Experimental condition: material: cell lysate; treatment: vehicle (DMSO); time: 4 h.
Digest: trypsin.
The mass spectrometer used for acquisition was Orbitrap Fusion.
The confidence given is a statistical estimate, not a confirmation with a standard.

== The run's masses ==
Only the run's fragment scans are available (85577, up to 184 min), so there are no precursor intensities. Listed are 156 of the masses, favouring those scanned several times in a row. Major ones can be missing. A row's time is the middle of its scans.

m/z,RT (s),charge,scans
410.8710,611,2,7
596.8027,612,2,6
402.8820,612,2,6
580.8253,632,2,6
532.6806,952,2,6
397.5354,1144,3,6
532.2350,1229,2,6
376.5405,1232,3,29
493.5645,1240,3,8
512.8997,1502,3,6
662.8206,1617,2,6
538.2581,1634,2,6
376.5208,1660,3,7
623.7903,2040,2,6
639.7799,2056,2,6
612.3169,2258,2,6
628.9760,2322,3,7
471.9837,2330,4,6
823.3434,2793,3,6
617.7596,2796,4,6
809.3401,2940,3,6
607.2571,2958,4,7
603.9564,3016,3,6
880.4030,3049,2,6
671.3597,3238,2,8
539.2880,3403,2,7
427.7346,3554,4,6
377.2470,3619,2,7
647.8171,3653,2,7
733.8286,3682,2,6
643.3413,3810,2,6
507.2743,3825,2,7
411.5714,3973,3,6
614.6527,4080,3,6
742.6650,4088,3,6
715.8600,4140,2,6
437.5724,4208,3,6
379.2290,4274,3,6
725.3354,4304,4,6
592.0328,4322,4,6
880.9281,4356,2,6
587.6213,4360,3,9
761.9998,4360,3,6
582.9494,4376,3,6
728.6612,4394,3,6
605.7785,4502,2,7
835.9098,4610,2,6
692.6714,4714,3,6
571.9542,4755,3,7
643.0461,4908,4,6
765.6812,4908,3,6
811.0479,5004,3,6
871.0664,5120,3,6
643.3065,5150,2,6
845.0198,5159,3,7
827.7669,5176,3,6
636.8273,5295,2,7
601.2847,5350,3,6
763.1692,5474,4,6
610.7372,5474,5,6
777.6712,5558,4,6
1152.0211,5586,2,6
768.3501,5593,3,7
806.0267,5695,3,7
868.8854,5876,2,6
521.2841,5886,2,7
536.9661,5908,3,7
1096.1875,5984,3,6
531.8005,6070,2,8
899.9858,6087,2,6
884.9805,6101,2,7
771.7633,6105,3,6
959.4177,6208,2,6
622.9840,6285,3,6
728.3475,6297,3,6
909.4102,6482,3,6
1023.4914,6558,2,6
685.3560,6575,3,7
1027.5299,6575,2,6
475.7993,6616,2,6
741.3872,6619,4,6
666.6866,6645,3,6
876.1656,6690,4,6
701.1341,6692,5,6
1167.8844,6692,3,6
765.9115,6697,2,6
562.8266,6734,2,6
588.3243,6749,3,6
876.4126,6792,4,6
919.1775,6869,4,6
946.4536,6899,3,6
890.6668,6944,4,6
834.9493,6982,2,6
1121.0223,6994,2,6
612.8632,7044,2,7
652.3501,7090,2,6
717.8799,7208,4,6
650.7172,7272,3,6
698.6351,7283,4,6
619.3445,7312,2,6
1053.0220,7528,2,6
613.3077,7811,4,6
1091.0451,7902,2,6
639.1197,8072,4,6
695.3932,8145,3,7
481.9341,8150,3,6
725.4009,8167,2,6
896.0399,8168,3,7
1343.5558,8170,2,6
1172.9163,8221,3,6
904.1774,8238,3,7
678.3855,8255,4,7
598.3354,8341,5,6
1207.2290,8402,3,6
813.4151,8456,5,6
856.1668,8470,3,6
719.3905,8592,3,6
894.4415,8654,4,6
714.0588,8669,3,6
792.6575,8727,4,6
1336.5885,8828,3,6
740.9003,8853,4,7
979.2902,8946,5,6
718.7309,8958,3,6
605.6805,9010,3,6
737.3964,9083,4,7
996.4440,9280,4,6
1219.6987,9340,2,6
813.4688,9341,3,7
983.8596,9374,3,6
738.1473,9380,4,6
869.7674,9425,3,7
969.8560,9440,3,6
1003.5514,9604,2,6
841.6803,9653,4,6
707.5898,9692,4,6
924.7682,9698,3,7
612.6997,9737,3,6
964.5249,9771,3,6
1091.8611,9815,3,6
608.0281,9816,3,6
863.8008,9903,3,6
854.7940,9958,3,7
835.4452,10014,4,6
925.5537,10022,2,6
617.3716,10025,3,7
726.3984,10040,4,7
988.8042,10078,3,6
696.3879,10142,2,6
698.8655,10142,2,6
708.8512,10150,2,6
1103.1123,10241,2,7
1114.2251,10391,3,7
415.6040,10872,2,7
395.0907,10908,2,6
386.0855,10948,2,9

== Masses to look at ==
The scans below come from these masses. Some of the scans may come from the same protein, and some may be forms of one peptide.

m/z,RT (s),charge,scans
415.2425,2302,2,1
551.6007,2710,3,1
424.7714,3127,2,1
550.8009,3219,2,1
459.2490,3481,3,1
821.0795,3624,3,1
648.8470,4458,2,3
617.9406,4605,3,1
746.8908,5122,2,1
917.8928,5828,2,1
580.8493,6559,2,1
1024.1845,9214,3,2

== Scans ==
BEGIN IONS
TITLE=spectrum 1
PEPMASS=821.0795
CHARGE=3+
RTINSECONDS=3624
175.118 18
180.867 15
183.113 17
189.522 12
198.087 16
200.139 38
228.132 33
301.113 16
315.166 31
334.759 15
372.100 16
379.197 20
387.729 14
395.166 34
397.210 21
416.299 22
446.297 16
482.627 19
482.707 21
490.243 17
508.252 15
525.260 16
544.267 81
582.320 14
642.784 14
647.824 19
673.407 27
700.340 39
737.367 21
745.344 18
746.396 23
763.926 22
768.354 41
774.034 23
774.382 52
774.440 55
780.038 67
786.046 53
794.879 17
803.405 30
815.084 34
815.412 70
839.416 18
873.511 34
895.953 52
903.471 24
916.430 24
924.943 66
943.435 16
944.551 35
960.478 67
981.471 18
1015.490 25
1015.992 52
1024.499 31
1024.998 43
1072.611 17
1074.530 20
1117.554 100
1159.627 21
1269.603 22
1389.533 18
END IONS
Proposed peptide: QVSVQENASGSQSSQAVTAADIKR (prob. 99%)
Peaks accounted for:
  175.12 y1
  416.30 y3
  673.41 y6
  774.44 y7
  387.73 y7^2
  873.51 y8
  944.55 y9
  1072.61 y10
  1159.63 y11
  803.41 y16^2
  895.95 y18^2
  960.48 y19^2
  1024.50 y20^2
  1117.55 y22^2
  228.13 b2
  315.17 b3
  943.44 b9
  1015.49 y20-H2O^2
  1015.99 y20-NH3^2
  397.21 b4-NH3
  525.26 b5-NH3
  768.35 b7-NH3
  200.14 a2
  815.08 precursor-H2O^3
  815.41 precursor-NH3^3
  1025.00 y20^2+i

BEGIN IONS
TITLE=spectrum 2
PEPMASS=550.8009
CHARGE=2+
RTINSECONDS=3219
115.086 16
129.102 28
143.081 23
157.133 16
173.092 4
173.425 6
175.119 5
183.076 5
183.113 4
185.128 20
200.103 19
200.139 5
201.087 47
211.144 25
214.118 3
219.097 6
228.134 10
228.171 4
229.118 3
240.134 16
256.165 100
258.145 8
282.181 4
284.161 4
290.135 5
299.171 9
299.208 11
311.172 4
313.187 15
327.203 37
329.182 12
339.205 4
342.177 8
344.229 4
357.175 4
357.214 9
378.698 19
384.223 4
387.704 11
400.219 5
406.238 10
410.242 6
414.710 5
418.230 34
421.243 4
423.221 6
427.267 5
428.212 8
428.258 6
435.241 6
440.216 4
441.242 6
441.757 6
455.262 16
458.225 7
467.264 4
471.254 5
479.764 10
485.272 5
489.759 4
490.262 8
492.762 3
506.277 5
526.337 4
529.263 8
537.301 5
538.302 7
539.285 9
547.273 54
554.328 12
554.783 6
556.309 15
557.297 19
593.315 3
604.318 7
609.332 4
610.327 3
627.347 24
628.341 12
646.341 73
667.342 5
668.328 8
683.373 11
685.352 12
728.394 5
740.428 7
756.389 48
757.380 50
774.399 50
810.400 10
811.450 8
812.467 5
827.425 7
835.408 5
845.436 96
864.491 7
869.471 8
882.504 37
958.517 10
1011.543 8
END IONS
Proposed peptide: AAIAQVEKAEA (prob. 99%)
Peaks accounted for:
  219.10 y2
  290.14 y3
  418.23 y4
  547.27 y5
  646.34 y6
  774.40 y7
  387.70 y7^2
  845.44 y8
  423.22 y8^2
  958.52 y9
  479.76 y9^2
  143.08 b2
  256.17 b3
  327.20 b4
  455.26 b5
  554.33 b6
  683.37 b7
  406.24 b8^2
  882.50 b9
  441.76 b9^2
  1011.54 b10
  506.28 b10^2
  201.09 y2-H2O
  400.22 y4-H2O
  529.26 y5-H2O
  756.39 y7-H2O
  757.38 y7-NH3
  378.70 y7-H2O^2
  827.43 y8-H2O
  414.71 y8-NH3^2
  471.25 y9-NH3^2
  537.30 b6-NH3
  864.49 b9-H2O
  115.09 a2
  228.17 a3
  299.21 a4
  427.27 a5
  526.34 a6
  157.13 AI-CO internal
  185.13 AI internal
  200.10 AQ internal
  200.14 KA internal
  228.13 QV internal
  229.12 VE internal
  240.13 EK-H2O internal
  258.15 EK internal
  299.17 AQV internal
  311.17 EKA-H2O internal
  313.19 IAQ internal
  329.18 EKA internal
  339.21 VEK-H2O internal
  357.18 QVE internal
  357.21 VEK internal
  384.22 AIAQ internal
  428.21 AQVE internal
  458.23 EKAE internal
  485.27 QVEK internal

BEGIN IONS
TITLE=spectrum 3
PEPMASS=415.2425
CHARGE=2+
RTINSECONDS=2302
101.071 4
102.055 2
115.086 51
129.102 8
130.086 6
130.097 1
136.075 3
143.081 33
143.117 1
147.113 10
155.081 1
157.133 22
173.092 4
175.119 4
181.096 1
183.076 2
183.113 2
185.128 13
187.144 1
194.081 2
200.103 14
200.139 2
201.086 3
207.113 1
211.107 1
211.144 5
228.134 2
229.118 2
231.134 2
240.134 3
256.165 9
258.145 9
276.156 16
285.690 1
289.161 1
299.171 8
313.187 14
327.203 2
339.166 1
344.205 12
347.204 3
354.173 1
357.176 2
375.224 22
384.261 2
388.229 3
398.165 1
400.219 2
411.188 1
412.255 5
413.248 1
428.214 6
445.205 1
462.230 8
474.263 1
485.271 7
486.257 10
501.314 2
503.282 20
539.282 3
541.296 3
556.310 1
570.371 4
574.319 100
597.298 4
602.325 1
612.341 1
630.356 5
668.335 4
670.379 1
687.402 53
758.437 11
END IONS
Against scan 2, the neutral mass is about 271.12 Da lighter. Recurring here: that scan's b2, b3 and b4. Shifted by that mass: scan 2's y4 to 147.11 (y1 here), y5 to 276.16 (y2 here), y6 to 375.22 (y3 here), y7 to 503.28 (y4 here), y8 to 574.32 (y5 here).
Proposed peptide: AAIAQVEK (prob. 99%)
Peaks accounted for:
  147.11 y1
  276.16 y2
  375.22 y3
  503.28 y4
  574.32 y5
  687.40 y6
  344.21 y6^2
  758.44 y7
  143.08 b2
  256.17 b3
  327.20 b4
  129.10 y1-H2O
  130.09 y1-NH3
  258.15 y2-H2O
  485.27 y4-H2O
  486.26 y4-NH3
  556.31 y5-H2O
  670.38 y6-NH3
  115.09 a2
  157.13 AI-CO internal
  185.13 AI internal
  200.10 AQ internal
  200.14 QV-CO internal
  211.11 VE-H2O internal
  228.13 QV internal
  229.12 VE internal
  299.17 AQV internal
  313.19 IAQ internal
  339.17 QVE-H2O internal
  357.18 QVE internal
  412.26 IAQV internal
  428.21 AQVE internal
  101.07 imm Q
  102.06 imm E

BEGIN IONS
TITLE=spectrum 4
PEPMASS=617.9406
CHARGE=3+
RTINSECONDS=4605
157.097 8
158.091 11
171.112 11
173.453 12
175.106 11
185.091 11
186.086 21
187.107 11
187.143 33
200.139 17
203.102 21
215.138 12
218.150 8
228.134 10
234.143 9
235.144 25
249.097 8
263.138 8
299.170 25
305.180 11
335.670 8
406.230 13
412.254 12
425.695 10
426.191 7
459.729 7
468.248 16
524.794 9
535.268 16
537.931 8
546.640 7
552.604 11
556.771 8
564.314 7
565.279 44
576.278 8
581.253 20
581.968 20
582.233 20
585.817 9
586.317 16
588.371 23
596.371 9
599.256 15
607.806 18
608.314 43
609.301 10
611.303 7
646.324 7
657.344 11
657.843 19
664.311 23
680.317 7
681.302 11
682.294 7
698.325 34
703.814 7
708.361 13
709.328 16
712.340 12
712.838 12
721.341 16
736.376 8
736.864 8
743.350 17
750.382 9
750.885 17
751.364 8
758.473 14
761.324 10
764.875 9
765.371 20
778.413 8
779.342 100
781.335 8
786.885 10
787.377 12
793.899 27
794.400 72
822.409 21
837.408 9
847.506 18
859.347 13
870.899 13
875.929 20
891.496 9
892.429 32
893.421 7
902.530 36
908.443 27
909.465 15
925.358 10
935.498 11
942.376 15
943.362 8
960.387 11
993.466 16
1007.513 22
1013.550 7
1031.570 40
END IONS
Proposed peptide: QHFADVC[+58.0055]TLDEETASK (prob. 90%)
Peaks accounted for:
  234.14 y2
  305.18 y3
  406.23 y4
  535.27 y5
  664.31 y6
  779.34 y7
  892.43 y8
  993.47 y9
  599.26 b5
  698.33 b6
  859.35 b7
  960.39 b8
  761.32 y7-H2O
  249.10 b2-NH3
  581.25 b5-H2O
  582.23 b5-NH3
  680.32 b6-H2O
  681.30 b6-NH3
  942.38 b8-H2O
  943.36 b8-NH3
Probably mixed in: TTEGSGLGLSIAK, 2+, precursor 617.34. Ions: b2 203.10, y2 218.15, y6 588.37, y8 758.47, y10 902.53, y11 1031.57

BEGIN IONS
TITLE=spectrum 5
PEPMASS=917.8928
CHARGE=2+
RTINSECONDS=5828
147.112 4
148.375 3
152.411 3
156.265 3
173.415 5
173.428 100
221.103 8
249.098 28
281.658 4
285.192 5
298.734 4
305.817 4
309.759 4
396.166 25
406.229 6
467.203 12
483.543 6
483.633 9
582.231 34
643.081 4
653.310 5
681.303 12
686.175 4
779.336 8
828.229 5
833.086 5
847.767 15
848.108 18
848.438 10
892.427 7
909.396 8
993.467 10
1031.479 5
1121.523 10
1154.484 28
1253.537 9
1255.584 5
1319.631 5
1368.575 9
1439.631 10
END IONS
Relative to scan 4, the neutral mass is about 17.03 Da lighter. Recurring here: that scan's y4, y7, y8 and y9. Shifted by that mass: scan 4's b5 to 582.23, b6 to 681.30.
Proposed peptide: [-17.0265]-QHFADVC[+58.0055]TLDEETASK (prob. 90%)
Peaks accounted for:
  147.11 y1
  406.23 y4
  779.34 y7
  892.43 y8
  993.47 y9
  1154.48 y10
  1253.54 y11
  1368.58 y12
  1439.63 y13
  249.10 b2
  396.17 b3
  467.20 b4
  582.23 b5
  681.30 b6
  221.10 a2

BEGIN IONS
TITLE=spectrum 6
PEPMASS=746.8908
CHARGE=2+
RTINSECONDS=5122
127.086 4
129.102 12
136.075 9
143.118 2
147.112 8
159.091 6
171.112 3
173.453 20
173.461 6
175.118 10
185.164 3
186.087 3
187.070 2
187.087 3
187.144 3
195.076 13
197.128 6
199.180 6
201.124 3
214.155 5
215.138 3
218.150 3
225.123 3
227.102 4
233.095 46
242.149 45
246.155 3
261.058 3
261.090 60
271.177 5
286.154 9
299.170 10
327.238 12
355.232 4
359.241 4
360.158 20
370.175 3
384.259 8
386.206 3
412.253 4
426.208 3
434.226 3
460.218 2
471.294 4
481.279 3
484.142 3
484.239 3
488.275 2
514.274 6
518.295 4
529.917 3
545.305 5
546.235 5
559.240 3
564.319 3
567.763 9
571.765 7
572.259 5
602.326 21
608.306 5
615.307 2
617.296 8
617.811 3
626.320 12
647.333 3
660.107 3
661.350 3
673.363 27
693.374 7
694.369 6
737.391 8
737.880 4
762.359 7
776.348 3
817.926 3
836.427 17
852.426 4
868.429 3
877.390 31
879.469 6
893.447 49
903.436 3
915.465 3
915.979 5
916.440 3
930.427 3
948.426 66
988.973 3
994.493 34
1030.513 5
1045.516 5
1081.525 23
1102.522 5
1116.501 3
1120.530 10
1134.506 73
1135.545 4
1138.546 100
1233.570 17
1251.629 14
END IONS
Proposed peptide: AGIIGSTGYAGGELAR (prob. 99%)
Peaks accounted for:
  175.12 y1
  246.16 y2
  359.24 y3
  488.28 y4
  545.31 y5
  602.33 y6
  673.36 y7
  836.43 y8
  893.45 y9
  994.49 y10
  1081.53 y11
  1138.55 y12
  1251.63 y13
  626.32 y13^2
  242.15 b3
  355.23 b4
  412.25 b5
  1120.53 y12-H2O
  617.81 y13-NH3^2
  481.28 b6-H2O
  214.16 a3
  327.24 a4
  384.26 a5
  737.88 precursor-H2O^2
  186.09 AGG internal
  136.08 imm Y

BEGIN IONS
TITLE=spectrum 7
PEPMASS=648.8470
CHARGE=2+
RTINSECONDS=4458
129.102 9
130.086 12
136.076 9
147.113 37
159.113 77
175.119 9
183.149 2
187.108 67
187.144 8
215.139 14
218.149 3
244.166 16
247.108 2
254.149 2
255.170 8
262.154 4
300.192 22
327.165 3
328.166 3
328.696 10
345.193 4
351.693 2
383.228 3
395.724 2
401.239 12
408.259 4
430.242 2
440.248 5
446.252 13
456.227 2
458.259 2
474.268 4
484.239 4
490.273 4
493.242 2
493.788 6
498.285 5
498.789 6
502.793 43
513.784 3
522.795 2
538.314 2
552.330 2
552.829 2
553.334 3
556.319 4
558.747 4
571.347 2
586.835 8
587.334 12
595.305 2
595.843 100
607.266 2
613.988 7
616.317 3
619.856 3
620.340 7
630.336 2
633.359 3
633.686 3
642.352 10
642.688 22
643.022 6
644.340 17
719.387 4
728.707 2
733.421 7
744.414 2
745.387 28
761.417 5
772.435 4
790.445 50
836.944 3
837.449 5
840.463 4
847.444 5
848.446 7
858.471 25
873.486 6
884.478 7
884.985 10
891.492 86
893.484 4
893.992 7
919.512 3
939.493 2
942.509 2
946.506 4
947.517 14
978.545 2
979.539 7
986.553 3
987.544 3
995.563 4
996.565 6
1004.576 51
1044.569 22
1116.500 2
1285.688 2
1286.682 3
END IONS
Proposed peptide: none found
Seems to contain ions of: RIGGATYQVPIEVRPER, 3+, precursor 647.69. Ions: y1 175.12, b6 556.32, b7 719.39, b8 847.44, b9 946.51, y8 995.56, b12 1285.69

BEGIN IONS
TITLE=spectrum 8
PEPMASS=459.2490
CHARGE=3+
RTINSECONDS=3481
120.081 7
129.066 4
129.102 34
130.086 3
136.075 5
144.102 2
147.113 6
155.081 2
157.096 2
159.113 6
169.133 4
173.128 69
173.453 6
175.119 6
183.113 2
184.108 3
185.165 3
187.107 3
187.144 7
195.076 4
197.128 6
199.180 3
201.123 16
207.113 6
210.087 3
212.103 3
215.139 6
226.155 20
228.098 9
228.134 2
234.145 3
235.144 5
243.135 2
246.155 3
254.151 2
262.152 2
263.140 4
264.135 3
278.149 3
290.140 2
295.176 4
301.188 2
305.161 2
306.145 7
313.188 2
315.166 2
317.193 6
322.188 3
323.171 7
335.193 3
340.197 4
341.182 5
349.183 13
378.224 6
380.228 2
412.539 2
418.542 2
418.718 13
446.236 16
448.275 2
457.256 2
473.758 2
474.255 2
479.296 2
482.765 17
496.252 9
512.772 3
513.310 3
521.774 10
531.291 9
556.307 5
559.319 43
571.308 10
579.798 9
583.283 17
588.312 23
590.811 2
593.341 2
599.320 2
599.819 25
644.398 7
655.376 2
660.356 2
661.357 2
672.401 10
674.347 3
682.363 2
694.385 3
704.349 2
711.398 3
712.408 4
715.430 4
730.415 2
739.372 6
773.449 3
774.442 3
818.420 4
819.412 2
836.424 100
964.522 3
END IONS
Proposed peptide: SLNPKPGVSFSSR (prob. 99%)
Peaks accounted for:
  175.12 y1
  262.15 y2
  349.18 y3
  496.25 y4
  583.28 y5
  739.37 y7
  836.42 y8
  418.72 y8^2
  964.52 y9
  482.77 y9^2
  531.29 y10^2
  588.31 y11^2
  201.12 b2
  315.17 b3
  694.39 b7
  818.42 y8-H2O
  473.76 y9-H2O^2
  474.26 y9-NH3^2
  579.80 y11-NH3^2
  183.11 b2-H2O
  173.13 a2
  129.10 GV-CO internal
  155.08 PG internal
  157.10 GV internal
  159.11 VS-CO internal
  184.11 NP-CO internal
  187.11 VS internal
  212.10 NP internal
  226.16 PK internal
  228.13 LN internal
  254.15 PGV internal
  340.20 NPK internal
  341.18 PGVS internal
  380.23 PKPG internal
  479.30 PKPGV internal
  120.08 imm F
Probably mixed in: GSTILEAAR, 2+, precursor 459.26. Ions: y2 246.16, y3 317.19, y4 446.24, y5 559.32, y6 672.40, y7 773.45

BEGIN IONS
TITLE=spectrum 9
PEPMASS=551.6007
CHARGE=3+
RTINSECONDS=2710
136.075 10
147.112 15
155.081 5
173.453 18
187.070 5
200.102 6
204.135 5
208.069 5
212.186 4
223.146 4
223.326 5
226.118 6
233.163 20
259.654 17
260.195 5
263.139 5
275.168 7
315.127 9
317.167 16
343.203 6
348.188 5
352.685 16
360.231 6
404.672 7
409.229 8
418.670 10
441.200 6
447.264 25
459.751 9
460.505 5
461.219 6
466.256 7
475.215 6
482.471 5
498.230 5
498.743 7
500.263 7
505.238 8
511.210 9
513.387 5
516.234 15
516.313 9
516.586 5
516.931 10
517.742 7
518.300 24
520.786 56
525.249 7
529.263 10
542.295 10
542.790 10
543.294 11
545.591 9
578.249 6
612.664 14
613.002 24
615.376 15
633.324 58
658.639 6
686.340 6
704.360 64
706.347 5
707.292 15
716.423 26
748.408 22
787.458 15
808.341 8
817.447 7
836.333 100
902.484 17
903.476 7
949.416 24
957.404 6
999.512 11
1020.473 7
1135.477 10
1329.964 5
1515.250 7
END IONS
Proposed peptide: YREEEEIADASGRK (prob. 99%)
Peaks accounted for:
  147.11 y1
  360.23 y3
  447.26 y4
  518.30 y5
  259.65 y5^2
  633.32 y6
  317.17 y6^2
  704.36 y7
  352.69 y7^2
  817.45 y8
  409.23 y8^2
  578.25 b4
  707.29 b5
  836.33 b6
  418.67 b6^2
  949.42 b7
  475.22 b7^2
  1135.48 b9
  343.20 y3-NH3
  529.26 y10-H2O^2
  808.34 a6
  545.59 precursor-H2O^3
  187.07 AD internal
  136.08 imm Y

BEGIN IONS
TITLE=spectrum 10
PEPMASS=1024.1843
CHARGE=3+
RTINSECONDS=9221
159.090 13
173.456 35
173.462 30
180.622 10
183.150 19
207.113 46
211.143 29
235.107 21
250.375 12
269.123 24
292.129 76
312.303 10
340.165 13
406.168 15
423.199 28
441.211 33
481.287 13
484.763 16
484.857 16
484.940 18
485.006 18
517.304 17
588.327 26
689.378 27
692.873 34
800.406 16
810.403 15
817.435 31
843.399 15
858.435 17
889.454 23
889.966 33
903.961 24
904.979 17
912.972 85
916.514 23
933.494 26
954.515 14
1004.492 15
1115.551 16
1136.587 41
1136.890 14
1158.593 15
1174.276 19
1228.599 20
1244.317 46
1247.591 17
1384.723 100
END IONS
Proposed peptide: YENGPSIVSWIPGNATPEELVQTAEQIK (prob. 90%)
Peaks accounted for:
  517.30 y4
  588.33 y5
  689.38 y6
  817.44 y7
  916.51 y8
  1384.72 y12
  692.87 y12^2
  912.97 y17^2
  800.41 y7-NH3
  903.96 y17-H2O^2
  843.40 b8-NH3
  1228.60 b11-H2O
  269.12 NGP internal
  441.21 PGNAT internal
  159.09 imm W

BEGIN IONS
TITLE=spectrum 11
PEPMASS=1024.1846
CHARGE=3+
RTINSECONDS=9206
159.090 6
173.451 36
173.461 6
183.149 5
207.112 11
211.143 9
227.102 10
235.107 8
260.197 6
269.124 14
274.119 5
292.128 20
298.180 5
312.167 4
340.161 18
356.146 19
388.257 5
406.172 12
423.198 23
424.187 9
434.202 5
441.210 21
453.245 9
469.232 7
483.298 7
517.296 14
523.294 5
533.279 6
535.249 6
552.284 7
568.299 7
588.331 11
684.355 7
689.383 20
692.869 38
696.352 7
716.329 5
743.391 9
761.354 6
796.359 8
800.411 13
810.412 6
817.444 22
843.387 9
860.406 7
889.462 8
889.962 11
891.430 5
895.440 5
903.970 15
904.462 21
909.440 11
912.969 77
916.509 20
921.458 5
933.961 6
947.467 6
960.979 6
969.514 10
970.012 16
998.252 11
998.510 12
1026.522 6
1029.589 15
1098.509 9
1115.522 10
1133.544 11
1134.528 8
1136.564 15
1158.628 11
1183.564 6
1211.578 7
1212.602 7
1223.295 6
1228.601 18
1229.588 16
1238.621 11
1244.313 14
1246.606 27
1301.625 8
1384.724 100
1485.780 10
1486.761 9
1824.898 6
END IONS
The same precursor as scan 10 and at about the same time. The peaks in common include that scan's y4, y5, y6, y7, y8, y12, y12^2 and y17^2.
Proposed peptide: YENGPSIVSWIPGNATPEELVQTAEQIK (prob. 99%)
Peaks accounted for:
  260.20 y2
  388.26 y3
  517.30 y4
  588.33 y5
  689.38 y6
  817.44 y7
  916.51 y8
  1029.59 y9
  1158.63 y10
  1384.72 y12
  692.87 y12^2
  1485.78 y13
  743.39 y13^2
  1824.90 y17
  912.97 y17^2
  969.51 y18^2
  761.35 b7
  860.41 b8
  1133.54 b10
  1246.61 b11
  800.41 y7-NH3
  684.36 y12-NH3^2
  903.97 y17-H2O^2
  904.46 y17-NH3^2
  843.39 b8-NH3
  1115.52 b10-H2O
  1228.60 b11-H2O
  1229.59 b11-NH3
  183.15 IP-CO internal
  211.14 IP internal
  227.10 PE internal
  269.12 NGP internal
  274.12 SW internal
  340.16 PGNA internal
  356.15 PEE internal
  441.21 PGNAT internal
  469.23 PEEL internal
  568.30 PEELV internal
  696.35 PEELVQ internal
  159.09 imm W
  970.01 y18^2+i

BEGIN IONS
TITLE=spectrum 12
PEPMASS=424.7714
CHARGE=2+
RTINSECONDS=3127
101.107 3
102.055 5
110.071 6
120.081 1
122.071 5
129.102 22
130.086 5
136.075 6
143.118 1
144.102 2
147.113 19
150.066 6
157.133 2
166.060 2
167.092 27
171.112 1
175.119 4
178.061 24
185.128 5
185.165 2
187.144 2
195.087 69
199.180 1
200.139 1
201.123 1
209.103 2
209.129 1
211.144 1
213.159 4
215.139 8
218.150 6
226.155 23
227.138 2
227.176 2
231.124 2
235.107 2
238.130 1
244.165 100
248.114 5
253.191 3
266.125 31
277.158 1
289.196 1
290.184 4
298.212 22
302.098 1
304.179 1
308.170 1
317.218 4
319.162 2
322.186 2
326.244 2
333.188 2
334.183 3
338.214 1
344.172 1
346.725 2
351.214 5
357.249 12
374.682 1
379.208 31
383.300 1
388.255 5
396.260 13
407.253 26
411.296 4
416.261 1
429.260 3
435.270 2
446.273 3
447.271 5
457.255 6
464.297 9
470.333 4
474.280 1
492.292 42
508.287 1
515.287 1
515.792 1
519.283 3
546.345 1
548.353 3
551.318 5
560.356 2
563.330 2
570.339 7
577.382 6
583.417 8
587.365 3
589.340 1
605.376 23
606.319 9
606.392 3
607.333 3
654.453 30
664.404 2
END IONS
Proposed peptide: GHALILPK (prob. 99%)
Peaks accounted for:
  147.11 y1
  244.17 y2
  357.25 y3
  470.33 y4
  583.42 y5
  654.45 y6
  396.26 y7^2
  195.09 b2
  266.13 b3
  379.21 b4
  492.29 b5
  605.38 b6
  129.10 y1-H2O
  130.09 y1-NH3
  226.16 y2-H2O
  227.14 y2-NH3
  248.11 b3-H2O
  474.28 b5-H2O
  587.37 b6-H2O
  167.09 a2
  238.13 a3
  351.21 a4
  464.30 a5
  577.38 a6
  416.26 precursor-NH3^2
  157.13 AL-CO internal
  185.13 AL internal
  199.18 LI-CO internal
  209.10 HA internal
  211.14 LP internal
  227.18 LI internal
  298.21 ALI internal
  322.19 HAL internal
  411.30 ALIL internal
  435.27 HALI internal
  101.11 imm K
  110.07 imm H
Probably mixed in: LKHEVLYAVAK, 3+, precursor 424.26. Ions: y2 218.15, y3 317.22, y4 388.26, b4 508.29, y5 551.32, y6 664.40

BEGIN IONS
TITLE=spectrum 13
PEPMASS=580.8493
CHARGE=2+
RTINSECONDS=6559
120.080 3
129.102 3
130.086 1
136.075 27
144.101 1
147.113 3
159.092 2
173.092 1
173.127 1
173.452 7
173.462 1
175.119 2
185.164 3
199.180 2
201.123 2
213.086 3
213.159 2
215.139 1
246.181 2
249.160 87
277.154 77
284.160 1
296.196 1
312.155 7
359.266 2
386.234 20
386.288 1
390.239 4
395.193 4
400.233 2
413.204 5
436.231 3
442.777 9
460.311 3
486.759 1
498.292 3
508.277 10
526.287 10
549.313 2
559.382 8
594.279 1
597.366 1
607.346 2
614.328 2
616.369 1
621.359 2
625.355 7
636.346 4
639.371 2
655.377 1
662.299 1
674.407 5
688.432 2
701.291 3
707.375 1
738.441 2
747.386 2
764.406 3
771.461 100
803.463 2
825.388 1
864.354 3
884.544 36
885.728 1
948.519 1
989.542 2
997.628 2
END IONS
Proposed peptide: YIIPDVTIVK (prob. 99%)
Peaks accounted for:
  147.11 y1
  246.18 y2
  359.27 y3
  460.31 y4
  559.38 y5
  674.41 y6
  771.46 y7
  386.23 y7^2
  884.54 y8
  442.78 y8^2
  997.63 y9
  277.15 b2
  390.24 b3
  129.10 y1-H2O
  130.09 y1-NH3
  249.16 a2
  173.13 VT-CO internal
  185.16 IV-CO internal
  201.12 VT internal
  213.09 PD internal
  213.16 IV internal
  215.14 TI internal
  312.16 PDV internal
  413.20 PDVT internal
  526.29 PDVTI internal
  625.36 PDVTIV internal
  136.08 imm Y

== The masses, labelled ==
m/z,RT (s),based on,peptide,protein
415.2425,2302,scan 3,AAIAQVEK,yajC
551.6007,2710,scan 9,YREEEEIADASGRK,rpoN
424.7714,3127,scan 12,GHALILPK,Histidine triad (HIT) family protein (A0ABV2FWU4)
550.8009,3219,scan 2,AAIAQVEKAEA,yajC
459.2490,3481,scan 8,SLNPKPGVSFSSR,rpoN
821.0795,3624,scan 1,QVSVQENASGSQSSQAVTAADIKR,rpoN
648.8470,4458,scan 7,unknown,-
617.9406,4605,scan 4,QHFADVC[+58.0055]TLDEETASK,Histidine triad (HIT) family protein (A0ABV2FWU4)
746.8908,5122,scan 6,AGIIGSTGYAGGELAR,argC
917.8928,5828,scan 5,[-17.0265]-QHFADVC[+58.0055]TLDEETASK,Histidine triad (HIT) family protein (A0ABV2FWU4)
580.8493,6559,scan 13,YIIPDVTIVK,rpoN
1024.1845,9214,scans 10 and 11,YENGPSIVSWIPGNATPEELVQTAEQIK,Histidine triad (HIT) family protein (A0ABV2FWU4)

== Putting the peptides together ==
- Scans 1, 8, 9 and 13: 4 peptides of RNA polymerase factor sigma-54 (rpoN, A0A3E2VRE8, Enterocloster citroniae). These scans cover residues 231-243, 248-257, 383-406 and 445-458 of its 461 residues.
- Scans 2 and 3: 2 peptides of Preprotein translocase subunit YajC (yajC, A0A3E2V8G2, Enterocloster citroniae). These scans cover residues 83-93 of its 93 residues.
- Scans 4, 5, 10, 11 and 12: 3 peptides of Histidine triad (HIT) family protein (ABID13_002138, A0ABV2FWU4, Enterocloster citroniae). These scans cover residues 39-62 and 108-135 of its 138 residues.